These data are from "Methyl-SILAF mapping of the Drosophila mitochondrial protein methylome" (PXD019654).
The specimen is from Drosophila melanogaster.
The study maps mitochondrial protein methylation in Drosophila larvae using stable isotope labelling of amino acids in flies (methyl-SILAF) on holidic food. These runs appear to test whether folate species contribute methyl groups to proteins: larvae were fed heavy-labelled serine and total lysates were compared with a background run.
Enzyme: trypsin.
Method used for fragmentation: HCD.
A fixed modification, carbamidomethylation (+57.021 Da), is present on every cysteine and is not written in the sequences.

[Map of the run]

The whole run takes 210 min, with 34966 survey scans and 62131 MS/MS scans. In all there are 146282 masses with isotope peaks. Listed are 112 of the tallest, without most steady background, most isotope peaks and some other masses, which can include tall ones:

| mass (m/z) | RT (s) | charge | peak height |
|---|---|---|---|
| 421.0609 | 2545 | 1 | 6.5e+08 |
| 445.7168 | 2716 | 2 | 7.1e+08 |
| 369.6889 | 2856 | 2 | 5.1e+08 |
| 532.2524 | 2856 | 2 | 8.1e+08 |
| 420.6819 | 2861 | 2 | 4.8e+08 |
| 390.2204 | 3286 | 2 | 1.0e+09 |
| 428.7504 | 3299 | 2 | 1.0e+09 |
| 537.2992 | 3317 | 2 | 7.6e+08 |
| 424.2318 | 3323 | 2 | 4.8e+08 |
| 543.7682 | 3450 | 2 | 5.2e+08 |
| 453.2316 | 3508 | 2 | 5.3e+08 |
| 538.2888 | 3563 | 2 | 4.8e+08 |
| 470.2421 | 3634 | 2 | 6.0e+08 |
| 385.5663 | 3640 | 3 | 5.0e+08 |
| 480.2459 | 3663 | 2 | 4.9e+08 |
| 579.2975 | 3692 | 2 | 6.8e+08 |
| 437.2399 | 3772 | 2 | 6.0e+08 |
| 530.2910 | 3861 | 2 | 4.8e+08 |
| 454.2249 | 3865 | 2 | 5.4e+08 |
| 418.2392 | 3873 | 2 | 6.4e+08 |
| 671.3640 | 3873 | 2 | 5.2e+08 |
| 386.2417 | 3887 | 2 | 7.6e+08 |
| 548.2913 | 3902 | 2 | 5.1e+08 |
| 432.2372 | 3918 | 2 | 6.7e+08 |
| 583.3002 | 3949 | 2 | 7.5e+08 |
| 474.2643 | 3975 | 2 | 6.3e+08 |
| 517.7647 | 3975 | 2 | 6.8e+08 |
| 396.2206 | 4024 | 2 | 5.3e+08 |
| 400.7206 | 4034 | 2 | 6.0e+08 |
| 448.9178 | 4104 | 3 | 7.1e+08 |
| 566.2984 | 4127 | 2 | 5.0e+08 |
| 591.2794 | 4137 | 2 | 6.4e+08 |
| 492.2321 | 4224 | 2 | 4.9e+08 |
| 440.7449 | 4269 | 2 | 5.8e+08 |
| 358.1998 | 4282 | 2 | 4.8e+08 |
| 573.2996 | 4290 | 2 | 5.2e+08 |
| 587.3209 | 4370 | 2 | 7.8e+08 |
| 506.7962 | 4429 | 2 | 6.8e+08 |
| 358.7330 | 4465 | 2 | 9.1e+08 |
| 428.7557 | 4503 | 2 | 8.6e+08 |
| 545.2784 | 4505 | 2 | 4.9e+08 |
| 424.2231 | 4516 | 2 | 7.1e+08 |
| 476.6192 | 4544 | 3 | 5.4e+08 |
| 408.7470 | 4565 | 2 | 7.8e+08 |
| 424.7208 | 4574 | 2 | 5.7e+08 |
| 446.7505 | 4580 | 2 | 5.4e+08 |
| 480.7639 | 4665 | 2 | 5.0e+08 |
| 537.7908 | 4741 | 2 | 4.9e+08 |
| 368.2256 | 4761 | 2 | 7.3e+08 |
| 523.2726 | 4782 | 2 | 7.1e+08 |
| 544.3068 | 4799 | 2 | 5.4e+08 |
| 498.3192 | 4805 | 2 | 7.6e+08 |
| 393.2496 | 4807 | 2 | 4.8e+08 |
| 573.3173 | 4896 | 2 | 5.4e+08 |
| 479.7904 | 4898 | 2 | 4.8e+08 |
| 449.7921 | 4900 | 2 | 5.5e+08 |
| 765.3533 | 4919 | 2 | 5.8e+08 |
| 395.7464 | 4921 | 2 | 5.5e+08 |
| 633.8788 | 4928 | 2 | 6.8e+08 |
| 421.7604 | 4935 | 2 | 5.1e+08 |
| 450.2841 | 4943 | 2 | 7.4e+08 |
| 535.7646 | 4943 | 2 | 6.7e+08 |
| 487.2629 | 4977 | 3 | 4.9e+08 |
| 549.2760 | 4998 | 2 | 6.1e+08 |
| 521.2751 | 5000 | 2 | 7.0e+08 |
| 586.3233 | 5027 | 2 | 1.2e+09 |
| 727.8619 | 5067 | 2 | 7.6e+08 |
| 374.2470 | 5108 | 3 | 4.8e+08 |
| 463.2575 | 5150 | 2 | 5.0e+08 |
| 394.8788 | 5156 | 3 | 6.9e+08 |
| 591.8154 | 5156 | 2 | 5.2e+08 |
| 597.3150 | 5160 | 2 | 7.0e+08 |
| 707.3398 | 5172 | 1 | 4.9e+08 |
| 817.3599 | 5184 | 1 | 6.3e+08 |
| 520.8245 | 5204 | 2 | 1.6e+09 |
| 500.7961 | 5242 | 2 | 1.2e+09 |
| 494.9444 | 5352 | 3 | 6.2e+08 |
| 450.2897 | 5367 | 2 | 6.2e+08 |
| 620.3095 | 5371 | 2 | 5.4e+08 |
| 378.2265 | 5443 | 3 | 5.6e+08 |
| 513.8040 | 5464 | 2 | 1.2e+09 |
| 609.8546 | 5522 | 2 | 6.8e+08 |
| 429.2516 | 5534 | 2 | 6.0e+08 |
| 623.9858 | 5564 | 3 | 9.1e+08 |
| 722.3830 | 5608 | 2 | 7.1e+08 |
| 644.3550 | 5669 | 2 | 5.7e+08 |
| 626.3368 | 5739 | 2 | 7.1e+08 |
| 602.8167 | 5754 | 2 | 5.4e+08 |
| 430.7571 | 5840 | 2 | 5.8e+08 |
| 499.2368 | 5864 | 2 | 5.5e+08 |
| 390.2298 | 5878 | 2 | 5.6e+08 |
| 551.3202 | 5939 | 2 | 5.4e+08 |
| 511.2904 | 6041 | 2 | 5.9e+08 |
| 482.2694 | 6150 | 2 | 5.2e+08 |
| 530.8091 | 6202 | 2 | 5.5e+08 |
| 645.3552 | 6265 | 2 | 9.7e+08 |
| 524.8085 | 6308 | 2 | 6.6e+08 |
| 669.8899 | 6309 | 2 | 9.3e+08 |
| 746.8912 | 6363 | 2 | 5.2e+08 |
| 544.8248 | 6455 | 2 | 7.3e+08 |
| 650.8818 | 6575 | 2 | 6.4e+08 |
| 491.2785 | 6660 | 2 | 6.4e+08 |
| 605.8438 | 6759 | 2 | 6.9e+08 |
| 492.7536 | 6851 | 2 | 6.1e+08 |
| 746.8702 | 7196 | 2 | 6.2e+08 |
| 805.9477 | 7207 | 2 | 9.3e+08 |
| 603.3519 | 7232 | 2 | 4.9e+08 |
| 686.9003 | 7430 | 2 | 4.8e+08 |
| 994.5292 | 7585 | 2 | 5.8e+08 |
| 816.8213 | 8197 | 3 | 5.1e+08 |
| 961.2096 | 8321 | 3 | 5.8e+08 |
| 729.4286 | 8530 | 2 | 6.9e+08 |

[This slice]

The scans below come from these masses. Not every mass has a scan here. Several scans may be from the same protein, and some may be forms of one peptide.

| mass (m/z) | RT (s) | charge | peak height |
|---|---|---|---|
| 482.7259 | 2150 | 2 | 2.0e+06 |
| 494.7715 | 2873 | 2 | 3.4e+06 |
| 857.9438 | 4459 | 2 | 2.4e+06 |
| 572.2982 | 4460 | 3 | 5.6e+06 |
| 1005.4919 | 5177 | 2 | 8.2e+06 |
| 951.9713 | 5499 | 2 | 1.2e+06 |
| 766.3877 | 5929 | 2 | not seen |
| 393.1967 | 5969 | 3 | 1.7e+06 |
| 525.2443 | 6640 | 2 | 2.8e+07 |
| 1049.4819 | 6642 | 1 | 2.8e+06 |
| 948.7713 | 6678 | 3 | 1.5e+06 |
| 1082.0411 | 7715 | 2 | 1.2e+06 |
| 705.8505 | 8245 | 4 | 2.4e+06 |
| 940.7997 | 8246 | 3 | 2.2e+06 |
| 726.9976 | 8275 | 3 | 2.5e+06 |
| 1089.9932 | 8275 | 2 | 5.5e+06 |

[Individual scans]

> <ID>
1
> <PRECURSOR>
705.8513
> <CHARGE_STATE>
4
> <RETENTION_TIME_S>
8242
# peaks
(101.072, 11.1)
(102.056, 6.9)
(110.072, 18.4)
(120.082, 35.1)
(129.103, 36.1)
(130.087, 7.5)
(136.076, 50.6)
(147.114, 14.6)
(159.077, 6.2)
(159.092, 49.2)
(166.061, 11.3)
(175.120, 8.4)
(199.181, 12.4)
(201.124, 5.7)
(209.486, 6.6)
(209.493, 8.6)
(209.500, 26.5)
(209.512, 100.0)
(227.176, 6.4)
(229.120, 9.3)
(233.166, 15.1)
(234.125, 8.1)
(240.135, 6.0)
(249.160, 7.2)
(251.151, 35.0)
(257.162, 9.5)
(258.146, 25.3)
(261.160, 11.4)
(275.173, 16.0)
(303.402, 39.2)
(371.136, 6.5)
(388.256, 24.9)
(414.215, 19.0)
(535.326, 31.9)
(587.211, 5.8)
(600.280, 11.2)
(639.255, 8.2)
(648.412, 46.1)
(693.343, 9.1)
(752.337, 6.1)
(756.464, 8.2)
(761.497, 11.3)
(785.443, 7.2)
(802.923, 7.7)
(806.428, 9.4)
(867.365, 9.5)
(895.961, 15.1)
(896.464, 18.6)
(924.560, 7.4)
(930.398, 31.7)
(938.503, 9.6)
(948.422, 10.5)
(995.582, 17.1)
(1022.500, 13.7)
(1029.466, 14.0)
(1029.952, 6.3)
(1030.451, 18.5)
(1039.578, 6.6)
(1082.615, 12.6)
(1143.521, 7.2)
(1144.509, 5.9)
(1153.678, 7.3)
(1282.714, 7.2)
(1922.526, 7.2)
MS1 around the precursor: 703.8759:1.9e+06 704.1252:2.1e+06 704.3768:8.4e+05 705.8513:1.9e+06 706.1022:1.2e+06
Interpreted peaks: {"y1": 147.114, "y2": 275.173, "y3": 388.256, "y4": 535.326, "y5": 648.412, "y6": 761.497, "y7": 924.560, "y8": 1039.578, "y13^2": 802.923, "y14^2": 895.961, "b2": 251.151, "b3": 414.215, "b5": 600.280, "b9": 930.398, "b10": 1029.466, "b17^2": 948.422, "b18^2": 1029.952, "y1-18": 129.103, "y1-17": 130.087, "y2-18": 257.162, "y2-17": 258.146, "b4-18^2": 234.125, "internal-TG": 159.077, "internal-IL-28": 199.181, "internal-ID-28": 201.124, "internal-IL": 227.176, "internal-ID": 229.120, "internal-LF-28": 233.166, "internal-LF": 261.160, "Imm-Q": 101.072, "Imm-E": 102.056, "Imm-H": 110.072, "Imm-F": 120.082, "Imm-Y": 136.076, "Imm-W": 159.092, "y14^2+i": 896.464, "b18^2+i": 1030.451}
Sequences that fit:
#1 IHYADTGDGVWGEHEIDYILFLQK as its M+1 isotope	99%

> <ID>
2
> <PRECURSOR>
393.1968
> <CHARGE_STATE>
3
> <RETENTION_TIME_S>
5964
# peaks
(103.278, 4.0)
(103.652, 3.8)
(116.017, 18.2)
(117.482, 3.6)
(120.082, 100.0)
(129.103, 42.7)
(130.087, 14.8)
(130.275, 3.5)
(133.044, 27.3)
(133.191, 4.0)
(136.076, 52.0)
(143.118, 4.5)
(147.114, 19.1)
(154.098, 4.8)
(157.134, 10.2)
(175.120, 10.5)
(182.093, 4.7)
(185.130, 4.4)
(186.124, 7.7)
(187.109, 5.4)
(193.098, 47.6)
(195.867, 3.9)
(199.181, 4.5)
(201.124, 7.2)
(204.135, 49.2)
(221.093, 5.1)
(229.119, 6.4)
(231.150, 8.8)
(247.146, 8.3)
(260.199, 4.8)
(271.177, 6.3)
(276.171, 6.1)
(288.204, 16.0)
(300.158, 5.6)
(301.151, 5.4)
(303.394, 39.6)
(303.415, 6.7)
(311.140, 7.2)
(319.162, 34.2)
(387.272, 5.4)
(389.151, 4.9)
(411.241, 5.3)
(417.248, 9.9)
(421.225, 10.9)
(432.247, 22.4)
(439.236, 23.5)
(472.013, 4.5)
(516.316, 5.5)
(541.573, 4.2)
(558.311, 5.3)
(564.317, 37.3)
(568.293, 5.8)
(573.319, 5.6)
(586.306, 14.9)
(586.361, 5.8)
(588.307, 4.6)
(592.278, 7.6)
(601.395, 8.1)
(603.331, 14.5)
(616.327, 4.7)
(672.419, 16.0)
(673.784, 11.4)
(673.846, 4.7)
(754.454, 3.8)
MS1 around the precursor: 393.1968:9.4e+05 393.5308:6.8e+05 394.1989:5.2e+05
Interpreted peaks: {"y1": 147.114, "y2": 204.135, "y3": 319.162, "y4": 432.247, "y5": 592.278, "b2": 276.171, "b3": 439.236, "b4": 586.306, "y1-18": 129.103, "y1-17": 130.087, "y2-18": 186.124, "y2-17": 187.109, "y3-18": 301.151, "b3-18": 421.225, "b4-18": 568.293, "a3": 411.241, "a4": 558.311, "internal-LD-28": 201.124, "internal-LD": 229.119, "internal-FY": 311.140, "internal-CLD": 389.151, "Imm-F": 120.082, "Imm-C(cam)": 133.044, "Imm-Y": 136.076}
Sequences that fit:
#1 KFYFCLDGK	99%

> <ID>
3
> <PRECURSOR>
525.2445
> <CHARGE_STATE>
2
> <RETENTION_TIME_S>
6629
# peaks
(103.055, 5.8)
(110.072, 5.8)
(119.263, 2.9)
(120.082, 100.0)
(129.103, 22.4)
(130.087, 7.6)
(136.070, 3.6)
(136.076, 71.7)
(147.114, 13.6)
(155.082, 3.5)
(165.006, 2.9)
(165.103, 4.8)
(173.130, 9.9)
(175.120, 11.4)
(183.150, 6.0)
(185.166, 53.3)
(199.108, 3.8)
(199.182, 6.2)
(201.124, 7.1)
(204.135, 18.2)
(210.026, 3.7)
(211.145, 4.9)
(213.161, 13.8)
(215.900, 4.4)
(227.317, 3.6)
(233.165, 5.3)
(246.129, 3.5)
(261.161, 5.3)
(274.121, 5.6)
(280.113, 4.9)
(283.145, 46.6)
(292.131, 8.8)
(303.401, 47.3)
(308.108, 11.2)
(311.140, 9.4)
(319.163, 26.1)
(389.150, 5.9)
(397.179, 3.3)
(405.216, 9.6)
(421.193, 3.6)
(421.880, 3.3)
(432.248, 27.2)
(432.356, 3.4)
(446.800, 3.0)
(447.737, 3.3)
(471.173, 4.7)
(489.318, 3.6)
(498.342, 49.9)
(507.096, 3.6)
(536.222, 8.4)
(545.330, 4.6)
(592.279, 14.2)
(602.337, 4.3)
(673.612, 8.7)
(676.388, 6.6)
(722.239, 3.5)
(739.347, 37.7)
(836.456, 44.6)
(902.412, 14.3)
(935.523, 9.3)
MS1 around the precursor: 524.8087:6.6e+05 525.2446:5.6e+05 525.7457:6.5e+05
Against scan 2, this peptide measures about 128.09 Da lighter. The peaks in common include scan 2's y1, y2, y3, y4 and y5. Shifted by that mass: that scan's b3 to 311.140 (b2 here).
Interpreted peaks: {"y1": 147.114, "y2": 204.135, "y3": 319.163, "y4": 432.248, "y5": 592.279, "y6": 739.347, "y7": 902.412, "b2": 311.140, "y1-18": 129.103, "y1-17": 130.087, "a2": 283.145, "internal-CL-28": 246.129, "internal-CL": 274.121, "internal-FC-28": 280.113, "internal-FC": 308.108, "internal-CLD": 389.150, "internal-FCL": 421.193, "internal-YFC": 471.173, "internal-FCLD": 536.222, "Imm-F": 120.082, "Imm-Y": 136.076}
Sequences that fit:
#1 FYFCLDGK	99%

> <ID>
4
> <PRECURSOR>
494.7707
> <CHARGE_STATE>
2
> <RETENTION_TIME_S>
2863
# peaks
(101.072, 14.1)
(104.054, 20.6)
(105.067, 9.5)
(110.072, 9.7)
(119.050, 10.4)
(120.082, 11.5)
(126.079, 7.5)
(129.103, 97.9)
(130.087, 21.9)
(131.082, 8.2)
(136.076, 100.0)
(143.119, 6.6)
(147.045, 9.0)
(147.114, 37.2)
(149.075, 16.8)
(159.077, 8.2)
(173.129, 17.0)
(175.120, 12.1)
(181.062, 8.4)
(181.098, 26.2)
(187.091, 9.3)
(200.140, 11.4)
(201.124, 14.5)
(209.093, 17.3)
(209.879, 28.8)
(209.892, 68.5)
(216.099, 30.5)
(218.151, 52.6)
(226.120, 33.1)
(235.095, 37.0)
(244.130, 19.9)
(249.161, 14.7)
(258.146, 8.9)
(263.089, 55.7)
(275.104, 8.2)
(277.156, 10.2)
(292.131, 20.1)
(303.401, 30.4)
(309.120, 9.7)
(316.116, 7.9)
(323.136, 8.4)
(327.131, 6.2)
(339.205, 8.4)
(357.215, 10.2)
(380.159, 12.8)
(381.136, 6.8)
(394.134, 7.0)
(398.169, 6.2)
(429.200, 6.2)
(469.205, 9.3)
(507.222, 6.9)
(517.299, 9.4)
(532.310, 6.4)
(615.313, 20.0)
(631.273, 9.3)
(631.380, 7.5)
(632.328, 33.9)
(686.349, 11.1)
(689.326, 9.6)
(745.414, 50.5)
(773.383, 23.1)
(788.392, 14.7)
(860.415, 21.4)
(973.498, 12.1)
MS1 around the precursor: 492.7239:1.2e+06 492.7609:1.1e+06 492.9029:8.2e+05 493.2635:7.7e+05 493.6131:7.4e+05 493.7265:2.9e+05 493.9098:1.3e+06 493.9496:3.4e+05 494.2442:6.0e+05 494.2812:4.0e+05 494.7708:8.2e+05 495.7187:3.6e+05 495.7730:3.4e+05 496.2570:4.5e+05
Interpreted peaks: {"y1": 147.114, "y2": 218.151, "y5": 517.299, "y6": 632.328, "y7": 745.414, "b2": 244.130, "b3": 357.215, "y1-18": 129.103, "y1-17": 130.087, "y2-18": 200.140, "y2-17": 201.124, "b2-18": 226.120, "b3-18": 339.205, "internal-DEA": 316.116, "internal-IDEA": 429.200}
Sequences that fit:
#1 DKIDEAVAK	99%

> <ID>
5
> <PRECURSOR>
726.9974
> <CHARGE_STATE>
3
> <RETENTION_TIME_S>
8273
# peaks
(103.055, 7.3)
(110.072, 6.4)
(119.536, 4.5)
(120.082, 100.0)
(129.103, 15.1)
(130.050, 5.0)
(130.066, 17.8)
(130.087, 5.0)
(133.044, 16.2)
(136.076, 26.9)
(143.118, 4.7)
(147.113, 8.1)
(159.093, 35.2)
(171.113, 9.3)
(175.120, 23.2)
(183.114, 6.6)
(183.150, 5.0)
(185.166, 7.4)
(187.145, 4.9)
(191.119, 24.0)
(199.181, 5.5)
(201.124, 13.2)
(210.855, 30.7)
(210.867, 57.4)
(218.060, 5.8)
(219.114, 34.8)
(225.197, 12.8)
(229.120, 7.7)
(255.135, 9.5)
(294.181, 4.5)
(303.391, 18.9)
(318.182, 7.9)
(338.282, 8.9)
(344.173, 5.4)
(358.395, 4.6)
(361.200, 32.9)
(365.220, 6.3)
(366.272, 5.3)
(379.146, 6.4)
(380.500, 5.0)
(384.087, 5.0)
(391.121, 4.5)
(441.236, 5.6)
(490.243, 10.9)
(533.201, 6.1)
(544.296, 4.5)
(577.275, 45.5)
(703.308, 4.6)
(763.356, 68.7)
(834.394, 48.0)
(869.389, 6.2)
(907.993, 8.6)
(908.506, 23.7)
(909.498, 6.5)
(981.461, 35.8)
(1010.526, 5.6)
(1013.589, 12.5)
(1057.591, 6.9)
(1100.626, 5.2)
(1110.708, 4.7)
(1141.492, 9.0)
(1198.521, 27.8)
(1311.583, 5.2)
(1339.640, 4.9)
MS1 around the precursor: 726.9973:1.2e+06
Interpreted peaks: {"y1": 175.120, "y2": 361.200, "y3": 490.243, "y4": 577.275, "y5": 763.356, "y6": 834.394, "y8": 1141.492, "b2": 219.114, "b3": 318.182, "b11": 1198.521, "y2-17": 344.173, "a2": 191.119, "internal-LG-28": 143.118, "internal-LG": 171.113, "internal-GC": 218.060, "internal-CFA": 379.146, "Imm-F": 120.082, "Imm-C(cam)": 133.044, "Imm-Y": 136.076, "Imm-W": 159.093}
Sequences that fit:
#1 AFVSQDGYLGCFAWSEWR	99%

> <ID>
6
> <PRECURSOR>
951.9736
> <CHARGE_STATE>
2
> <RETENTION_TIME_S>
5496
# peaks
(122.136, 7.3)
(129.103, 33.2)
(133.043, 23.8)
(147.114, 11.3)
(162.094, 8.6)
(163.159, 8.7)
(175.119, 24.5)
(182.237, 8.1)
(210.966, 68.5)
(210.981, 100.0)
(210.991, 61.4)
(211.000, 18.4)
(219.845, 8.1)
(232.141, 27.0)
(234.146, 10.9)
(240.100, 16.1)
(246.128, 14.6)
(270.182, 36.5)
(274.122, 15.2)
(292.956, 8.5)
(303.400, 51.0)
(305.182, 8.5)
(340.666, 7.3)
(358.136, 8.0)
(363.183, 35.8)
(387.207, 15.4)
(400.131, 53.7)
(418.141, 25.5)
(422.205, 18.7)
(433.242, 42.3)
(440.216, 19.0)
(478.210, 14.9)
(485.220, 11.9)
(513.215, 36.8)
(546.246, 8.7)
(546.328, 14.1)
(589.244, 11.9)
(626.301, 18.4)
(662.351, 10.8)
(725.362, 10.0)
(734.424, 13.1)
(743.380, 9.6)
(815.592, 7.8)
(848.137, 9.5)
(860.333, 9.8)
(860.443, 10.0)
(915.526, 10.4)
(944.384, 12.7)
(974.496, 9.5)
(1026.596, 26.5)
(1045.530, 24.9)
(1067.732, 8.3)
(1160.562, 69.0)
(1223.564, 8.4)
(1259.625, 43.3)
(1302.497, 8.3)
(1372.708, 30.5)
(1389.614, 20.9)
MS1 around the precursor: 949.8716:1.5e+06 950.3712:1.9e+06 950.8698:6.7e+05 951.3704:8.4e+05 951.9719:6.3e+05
Interpreted peaks: {"y1": 147.114, "y2": 234.146, "y3": 305.182, "y5": 433.242, "y6": 546.328, "y9": 860.443, "y10": 974.496, "y11": 1045.530, "y12": 1160.562, "y13": 1259.625, "y14": 1372.708, "b3": 418.141, "b6": 743.380, "y1-18": 129.103, "b2-18": 240.100, "b3-18": 400.131, "b4-18": 513.215, "b5-18": 626.301, "b6-18": 725.362, "internal-NDQ": 358.136, "internal-CIL": 387.207, "Imm-C(cam)": 133.043}
Sequences that fit:
#1 EQCILVDANDQAIGAASK	99%

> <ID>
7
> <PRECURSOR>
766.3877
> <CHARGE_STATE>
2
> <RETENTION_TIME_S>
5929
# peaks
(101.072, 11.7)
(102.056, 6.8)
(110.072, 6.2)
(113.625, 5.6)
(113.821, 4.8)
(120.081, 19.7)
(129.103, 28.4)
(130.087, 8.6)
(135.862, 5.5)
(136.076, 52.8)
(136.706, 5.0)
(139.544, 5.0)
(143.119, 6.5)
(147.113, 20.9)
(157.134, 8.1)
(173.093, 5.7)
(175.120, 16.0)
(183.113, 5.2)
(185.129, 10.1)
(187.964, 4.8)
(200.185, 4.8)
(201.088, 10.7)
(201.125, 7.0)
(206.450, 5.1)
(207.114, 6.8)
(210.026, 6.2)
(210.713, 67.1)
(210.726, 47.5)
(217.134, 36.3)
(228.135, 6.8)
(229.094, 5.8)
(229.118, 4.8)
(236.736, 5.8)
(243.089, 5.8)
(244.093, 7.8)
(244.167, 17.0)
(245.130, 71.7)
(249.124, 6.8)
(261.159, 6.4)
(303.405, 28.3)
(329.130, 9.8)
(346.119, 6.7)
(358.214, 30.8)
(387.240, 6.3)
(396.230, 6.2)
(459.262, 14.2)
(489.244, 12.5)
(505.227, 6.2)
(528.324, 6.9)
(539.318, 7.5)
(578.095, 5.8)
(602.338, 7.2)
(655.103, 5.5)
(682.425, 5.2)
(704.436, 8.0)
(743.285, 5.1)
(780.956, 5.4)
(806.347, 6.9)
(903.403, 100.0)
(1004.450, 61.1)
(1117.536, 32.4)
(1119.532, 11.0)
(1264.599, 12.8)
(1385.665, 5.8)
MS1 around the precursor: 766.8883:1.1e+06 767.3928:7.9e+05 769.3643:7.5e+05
Interpreted peaks: {"y1": 175.120, "y4": 489.244, "y7": 806.347, "y8": 903.403, "y9": 1004.450, "y10": 1117.536, "y11": 1264.599, "b5": 528.324, "a2": 143.119, "internal-PFI": 358.214, "internal-PFIT": 459.262, "Imm-Q": 101.072, "Imm-E": 102.056, "Imm-F": 120.081}
Sequences that fit:
#1 VAPFITPAMDEGQR	99%

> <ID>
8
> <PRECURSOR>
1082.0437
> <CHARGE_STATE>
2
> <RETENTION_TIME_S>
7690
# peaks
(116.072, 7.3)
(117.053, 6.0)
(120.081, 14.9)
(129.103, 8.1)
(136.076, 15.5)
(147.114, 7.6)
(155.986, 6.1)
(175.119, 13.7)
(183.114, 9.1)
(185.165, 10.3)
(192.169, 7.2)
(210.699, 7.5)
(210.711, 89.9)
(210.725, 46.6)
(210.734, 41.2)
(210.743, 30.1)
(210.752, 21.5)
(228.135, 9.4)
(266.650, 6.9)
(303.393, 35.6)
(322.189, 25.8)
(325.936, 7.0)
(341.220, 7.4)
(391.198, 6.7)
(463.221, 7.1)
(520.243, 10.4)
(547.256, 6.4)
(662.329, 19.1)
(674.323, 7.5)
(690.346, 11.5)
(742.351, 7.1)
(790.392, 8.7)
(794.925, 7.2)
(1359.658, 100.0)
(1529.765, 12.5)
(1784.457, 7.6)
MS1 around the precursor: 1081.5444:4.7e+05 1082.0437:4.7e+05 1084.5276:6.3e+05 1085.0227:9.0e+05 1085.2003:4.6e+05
Interpreted peaks: {"y1": 175.119, "y2": 322.189, "y5": 662.329, "y6": 790.392, "y11": 1359.658, "y13": 1529.765, "b2": 228.135, "b3": 391.198, "b4": 520.243, "b6": 690.346, "internal-YELG": 463.221, "Imm-F": 120.081, "Imm-Y": 136.076}
Sequences that fit:
#1 LNYELGIPTEELQPQDFR as its M+1 isotope	99%

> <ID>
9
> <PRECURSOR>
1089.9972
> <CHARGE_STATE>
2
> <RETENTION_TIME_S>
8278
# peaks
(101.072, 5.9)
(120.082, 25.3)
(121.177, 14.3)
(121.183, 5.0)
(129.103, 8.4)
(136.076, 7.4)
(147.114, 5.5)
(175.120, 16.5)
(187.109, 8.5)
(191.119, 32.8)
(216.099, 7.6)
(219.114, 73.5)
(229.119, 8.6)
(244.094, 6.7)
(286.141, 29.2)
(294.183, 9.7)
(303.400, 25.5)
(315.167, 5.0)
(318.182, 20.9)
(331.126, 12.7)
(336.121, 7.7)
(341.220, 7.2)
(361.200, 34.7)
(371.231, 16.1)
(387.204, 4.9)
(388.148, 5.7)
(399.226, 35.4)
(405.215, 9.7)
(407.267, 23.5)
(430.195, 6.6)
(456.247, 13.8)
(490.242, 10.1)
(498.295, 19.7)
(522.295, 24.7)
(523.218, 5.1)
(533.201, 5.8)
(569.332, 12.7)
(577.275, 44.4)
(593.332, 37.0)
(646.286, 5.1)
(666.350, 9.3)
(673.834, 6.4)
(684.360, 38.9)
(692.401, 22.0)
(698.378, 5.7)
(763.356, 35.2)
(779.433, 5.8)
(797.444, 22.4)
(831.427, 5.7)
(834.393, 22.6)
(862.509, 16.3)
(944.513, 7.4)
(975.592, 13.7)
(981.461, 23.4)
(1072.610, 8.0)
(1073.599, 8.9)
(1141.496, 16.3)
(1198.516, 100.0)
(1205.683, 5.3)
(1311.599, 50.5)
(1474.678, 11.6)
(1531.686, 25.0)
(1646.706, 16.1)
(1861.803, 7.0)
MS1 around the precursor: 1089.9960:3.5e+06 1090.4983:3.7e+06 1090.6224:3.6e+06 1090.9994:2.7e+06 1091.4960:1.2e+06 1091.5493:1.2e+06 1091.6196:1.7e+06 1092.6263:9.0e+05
Same neutral mass as scan 5, in a different charge state and at about the same time. The peaks in common include scan 5's b11, y1, y2, y3, y4, y5, y6 and y8.
Interpreted peaks: {"y1": 175.120, "y2": 361.200, "y3": 490.242, "y4": 577.275, "y5": 763.356, "y6": 834.393, "y8": 1141.496, "y10": 1311.599, "y12": 1531.686, "y13": 1646.706, "y15": 1861.803, "b2": 219.114, "b3": 318.182, "b4": 405.215, "b11": 1198.516, "b4-18": 387.204, "a2": 191.119, "internal-VS": 187.109, "internal-SQ": 216.099, "internal-QD": 244.094, "internal-VSQ": 315.167, "internal-SQD": 331.126, "internal-DGY": 336.121, "internal-SQDG": 388.148, "internal-VSQD": 430.195, "Imm-Q": 101.072, "Imm-F": 120.082, "Imm-Y": 136.076}
Sequences that fit:
#1 AFVSQDGYLGCFAWSEWR	99%

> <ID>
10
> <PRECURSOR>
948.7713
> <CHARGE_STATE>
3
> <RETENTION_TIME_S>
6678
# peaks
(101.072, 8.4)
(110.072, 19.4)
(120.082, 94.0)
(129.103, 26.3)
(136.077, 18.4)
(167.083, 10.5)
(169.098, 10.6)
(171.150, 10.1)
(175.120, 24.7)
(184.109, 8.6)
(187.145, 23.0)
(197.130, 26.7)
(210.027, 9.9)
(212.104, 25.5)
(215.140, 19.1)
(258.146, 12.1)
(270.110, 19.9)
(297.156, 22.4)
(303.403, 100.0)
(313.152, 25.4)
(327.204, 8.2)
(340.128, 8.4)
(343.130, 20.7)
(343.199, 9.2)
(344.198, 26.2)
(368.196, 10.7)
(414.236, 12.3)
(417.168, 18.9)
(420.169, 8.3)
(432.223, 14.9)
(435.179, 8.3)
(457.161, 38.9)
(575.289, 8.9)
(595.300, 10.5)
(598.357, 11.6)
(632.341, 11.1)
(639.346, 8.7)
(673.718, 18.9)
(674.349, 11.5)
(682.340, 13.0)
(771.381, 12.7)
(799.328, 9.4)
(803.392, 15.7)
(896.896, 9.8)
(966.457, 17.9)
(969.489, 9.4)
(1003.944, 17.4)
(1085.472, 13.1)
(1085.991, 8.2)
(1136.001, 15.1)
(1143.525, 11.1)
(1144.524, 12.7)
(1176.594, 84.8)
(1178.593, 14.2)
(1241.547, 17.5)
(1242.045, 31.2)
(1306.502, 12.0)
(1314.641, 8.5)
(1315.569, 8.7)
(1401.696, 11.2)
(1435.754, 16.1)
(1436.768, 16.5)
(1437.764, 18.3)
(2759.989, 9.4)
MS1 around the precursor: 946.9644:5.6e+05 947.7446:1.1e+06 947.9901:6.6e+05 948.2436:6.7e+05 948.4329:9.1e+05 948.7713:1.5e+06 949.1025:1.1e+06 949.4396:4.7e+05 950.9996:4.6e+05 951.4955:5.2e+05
Interpreted peaks: {"y1": 175.120, "y3": 432.223, "y6": 803.392, "y7": 966.457, "y9": 1176.594, "y16^2": 1003.944, "y18^2": 1136.001, "y20^2": 1241.547, "b2": 215.140, "b6": 674.349, "b18^2": 1085.472, "b2-18": 197.130, "b3-18": 344.198, "a2": 187.145, "internal-PNT": 313.152, "Imm-Q": 101.072, "Imm-H": 110.072, "Imm-F": 120.082, "Imm-Y": 136.077, "y20^2+i": 1242.045}
Sequences that fit:
#1 ITFPNTYTNACCSHPLYEIEQER as its M+1 isotope	95%
#2 ITFPN[Deamidated]TYTNACCSHPLYEIEQER	5%

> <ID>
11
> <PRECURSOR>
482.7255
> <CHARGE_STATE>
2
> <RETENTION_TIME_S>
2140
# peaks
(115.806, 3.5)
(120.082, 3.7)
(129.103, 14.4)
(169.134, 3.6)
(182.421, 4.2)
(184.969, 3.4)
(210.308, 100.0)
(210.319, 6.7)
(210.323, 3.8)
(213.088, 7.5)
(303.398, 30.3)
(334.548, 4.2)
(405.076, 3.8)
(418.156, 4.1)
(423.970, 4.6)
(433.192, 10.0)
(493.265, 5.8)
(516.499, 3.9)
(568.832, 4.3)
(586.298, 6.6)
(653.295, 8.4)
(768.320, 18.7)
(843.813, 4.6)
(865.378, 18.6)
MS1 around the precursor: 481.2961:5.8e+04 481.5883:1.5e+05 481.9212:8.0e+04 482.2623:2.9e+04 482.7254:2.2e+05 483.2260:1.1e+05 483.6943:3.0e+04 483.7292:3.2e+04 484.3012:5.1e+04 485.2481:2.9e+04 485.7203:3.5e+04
Interpreted peaks: {"y5": 493.265, "y6": 653.295, "y7": 768.320, "y8": 865.378, "y8^2": 433.192, "y1-18": 129.103, "a2": 169.134}
Sequences that fit:
#1 VPDCTGTSK	99%

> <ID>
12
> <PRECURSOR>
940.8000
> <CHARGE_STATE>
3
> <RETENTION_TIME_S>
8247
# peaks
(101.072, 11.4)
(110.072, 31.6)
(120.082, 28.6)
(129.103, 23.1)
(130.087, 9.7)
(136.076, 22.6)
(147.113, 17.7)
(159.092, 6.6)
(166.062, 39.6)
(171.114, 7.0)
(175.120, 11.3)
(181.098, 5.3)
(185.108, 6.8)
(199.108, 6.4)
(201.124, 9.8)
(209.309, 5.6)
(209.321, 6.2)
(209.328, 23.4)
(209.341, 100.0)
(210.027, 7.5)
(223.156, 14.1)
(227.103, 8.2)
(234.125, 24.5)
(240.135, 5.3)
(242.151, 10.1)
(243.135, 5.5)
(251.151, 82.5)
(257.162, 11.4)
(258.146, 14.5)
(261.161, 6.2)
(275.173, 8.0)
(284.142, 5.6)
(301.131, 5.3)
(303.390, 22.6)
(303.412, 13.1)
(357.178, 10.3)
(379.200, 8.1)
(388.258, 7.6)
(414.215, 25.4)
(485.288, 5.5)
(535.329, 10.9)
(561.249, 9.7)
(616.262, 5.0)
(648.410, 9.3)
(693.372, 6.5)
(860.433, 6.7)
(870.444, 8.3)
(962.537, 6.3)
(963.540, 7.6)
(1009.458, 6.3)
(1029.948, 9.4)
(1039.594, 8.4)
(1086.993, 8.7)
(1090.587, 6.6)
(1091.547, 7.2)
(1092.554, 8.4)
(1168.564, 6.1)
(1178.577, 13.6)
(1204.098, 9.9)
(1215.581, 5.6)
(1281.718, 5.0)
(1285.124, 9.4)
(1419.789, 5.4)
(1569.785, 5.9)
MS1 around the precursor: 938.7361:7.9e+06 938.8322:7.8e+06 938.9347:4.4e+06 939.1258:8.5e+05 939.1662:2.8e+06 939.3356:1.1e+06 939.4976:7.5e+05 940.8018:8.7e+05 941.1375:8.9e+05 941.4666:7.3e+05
Interpreted peaks: {"y1": 147.113, "y2": 275.173, "y3": 388.258, "y4": 535.329, "y5": 648.410, "y8": 1039.594, "y10": 1281.718, "y22^2": 1285.124, "b2": 251.151, "b3": 414.215, "b18^2": 1029.948, "y1-18": 129.103, "y1-17": 130.087, "y2-18": 257.162, "y2-17": 258.146, "b4-18^2": 234.125, "a2": 223.156, "internal-LQ": 242.151, "internal-EI": 243.135, "internal-LF": 261.161, "internal-HY": 301.131, "Imm-Q": 101.072, "Imm-H": 110.072, "Imm-F": 120.082, "Imm-Y": 136.076, "Imm-W": 159.092}
Sequences that fit:
#1 IHYADTGDGVWGEHEIDYILFLQK as its M+1 isotope	90%

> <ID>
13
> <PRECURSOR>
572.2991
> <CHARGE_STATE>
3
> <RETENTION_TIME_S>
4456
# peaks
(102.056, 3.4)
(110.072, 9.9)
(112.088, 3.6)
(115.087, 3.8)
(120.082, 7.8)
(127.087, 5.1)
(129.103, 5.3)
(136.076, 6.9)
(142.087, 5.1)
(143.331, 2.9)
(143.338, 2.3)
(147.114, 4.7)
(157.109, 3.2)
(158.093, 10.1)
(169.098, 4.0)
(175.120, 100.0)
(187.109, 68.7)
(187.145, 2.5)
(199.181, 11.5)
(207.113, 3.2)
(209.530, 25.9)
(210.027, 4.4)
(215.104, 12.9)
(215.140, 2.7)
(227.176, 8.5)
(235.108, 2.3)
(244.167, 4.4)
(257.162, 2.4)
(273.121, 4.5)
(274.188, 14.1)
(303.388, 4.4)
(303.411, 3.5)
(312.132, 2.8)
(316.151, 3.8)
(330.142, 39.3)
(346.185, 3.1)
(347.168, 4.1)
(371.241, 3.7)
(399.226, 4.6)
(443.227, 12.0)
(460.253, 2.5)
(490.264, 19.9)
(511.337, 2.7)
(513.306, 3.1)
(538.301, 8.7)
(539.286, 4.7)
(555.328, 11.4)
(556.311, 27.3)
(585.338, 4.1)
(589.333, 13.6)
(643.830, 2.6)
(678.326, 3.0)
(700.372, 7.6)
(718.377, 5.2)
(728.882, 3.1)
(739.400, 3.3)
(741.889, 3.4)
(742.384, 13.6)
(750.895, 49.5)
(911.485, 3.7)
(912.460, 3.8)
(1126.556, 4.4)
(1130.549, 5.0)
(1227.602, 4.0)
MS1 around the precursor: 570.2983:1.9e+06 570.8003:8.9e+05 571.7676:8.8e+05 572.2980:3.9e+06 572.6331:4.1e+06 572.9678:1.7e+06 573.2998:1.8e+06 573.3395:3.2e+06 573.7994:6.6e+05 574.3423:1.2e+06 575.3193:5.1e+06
Interpreted peaks: {"y1": 175.120, "y2": 274.188, "y4": 490.264, "y5": 589.333, "y6": 718.377, "y10": 1130.549, "y11^2": 643.830, "y12^2": 700.372, "y13^2": 750.895, "b2": 215.104, "b3": 316.151, "b5": 585.338, "b10": 1126.556, "y1-18": 157.109, "y1-17": 158.093, "y2-17": 257.162, "y13-18^2": 741.889, "y13-17^2": 742.384, "a2": 187.109, "internal-TL-28": 187.145, "internal-TL": 215.140, "internal-TLR": 371.241, "Imm-E": 102.056, "Imm-R-17": 112.088}
Sequences that fit:
#1 DVTLRPNSNEVSEVR	99%

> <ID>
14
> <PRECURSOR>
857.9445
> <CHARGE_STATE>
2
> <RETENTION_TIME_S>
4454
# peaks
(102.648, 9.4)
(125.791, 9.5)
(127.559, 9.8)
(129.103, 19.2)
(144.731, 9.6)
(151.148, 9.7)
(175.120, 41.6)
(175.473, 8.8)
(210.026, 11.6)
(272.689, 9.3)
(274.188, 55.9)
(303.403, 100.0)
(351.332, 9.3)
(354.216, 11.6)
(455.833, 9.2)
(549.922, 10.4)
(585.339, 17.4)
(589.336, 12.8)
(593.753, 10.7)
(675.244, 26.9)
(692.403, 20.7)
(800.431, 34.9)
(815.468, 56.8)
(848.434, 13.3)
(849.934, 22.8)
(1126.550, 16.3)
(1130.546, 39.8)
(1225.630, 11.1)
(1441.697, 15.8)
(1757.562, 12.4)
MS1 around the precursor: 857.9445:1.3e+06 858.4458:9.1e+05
The same neutral mass as scan 13, in a different charge state and at about the same time. Shared peaks include scan 13's b5, b10, y1, y2, y5 and y10.
Interpreted peaks: {"y1": 175.120, "y2": 274.188, "y5": 589.336, "y10": 1130.546, "y14^2": 800.431, "b5": 585.339, "b10": 1126.550, "b11": 1225.630, "b13": 1441.697}
Sequences that fit:
#1 DVTLRPNSNEVSEVR	90%

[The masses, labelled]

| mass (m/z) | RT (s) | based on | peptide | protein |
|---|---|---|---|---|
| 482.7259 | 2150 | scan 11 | VPDCTGTSK | Uncharacterized protein, isoform A (Q9VBC0) |
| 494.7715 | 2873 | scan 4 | DKIDEAVAK | isopentenyl-diphosphate Delta-isomerase (B5RIJ6) |
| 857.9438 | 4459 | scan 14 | DVTLRPNSNEVSEVR | isopentenyl-diphosphate Delta-isomerase (B5RIJ6) |
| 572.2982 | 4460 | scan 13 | DVTLRPNSNEVSEVR | isopentenyl-diphosphate Delta-isomerase (B5RIJ6) |
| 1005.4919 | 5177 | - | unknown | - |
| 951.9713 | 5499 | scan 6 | EQCILVDANDQAIGAASK | isopentenyl-diphosphate Delta-isomerase (B5RIJ6) |
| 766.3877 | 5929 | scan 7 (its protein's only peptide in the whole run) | VAPFITPAMDEGQR | RE67859p (Q9VNR9) (rests on one peptide) |
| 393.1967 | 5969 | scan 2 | KFYFCLDGK | Uncharacterized protein, isoform A (Q9VBC0) |
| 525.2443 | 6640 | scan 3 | FYFCLDGK | Uncharacterized protein, isoform A (Q9VBC0) |
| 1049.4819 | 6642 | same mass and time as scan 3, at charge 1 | FYFCLDGK | Uncharacterized protein, isoform A (Q9VBC0) |
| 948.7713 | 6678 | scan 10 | ITFPNTYTNACCSHPLYEIEQER as its M+1 isotope | isopentenyl-diphosphate Delta-isomerase (B5RIJ6) |
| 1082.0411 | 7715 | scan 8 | LNYELGIPTEELQPQDFR as its M+1 isotope | isopentenyl-diphosphate Delta-isomerase (B5RIJ6) |
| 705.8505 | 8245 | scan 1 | IHYADTGDGVWGEHEIDYILFLQK as its M+1 isotope | isopentenyl-diphosphate Delta-isomerase (B5RIJ6) |
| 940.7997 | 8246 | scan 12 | IHYADTGDGVWGEHEIDYILFLQK as its M+1 isotope | isopentenyl-diphosphate Delta-isomerase (B5RIJ6) |
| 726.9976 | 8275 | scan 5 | AFVSQDGYLGCFAWSEWR | Uncharacterized protein, isoform A (Q9VBC0) |
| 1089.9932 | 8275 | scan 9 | AFVSQDGYLGCFAWSEWR | Uncharacterized protein, isoform A (Q9VBC0) |

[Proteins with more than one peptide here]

- Scans 1, 4, 6, 8, 10, 12, 13 and 14: 6 peptides of isopentenyl-diphosphate Delta-isomerase (CG5919-RA, B5RIJ6). These scans cover residues 75-92, 132-154, 170-187, 192-230 and 235-243 of its 282 residues.
- Scans 2, 3, 5, 9 and 11: 4 peptides of Uncharacterized protein, isoform A (Dmel\CG6403, Q9VBC0). These scans cover residues 44-52, 90-98 and 128-145 of its 153 residues.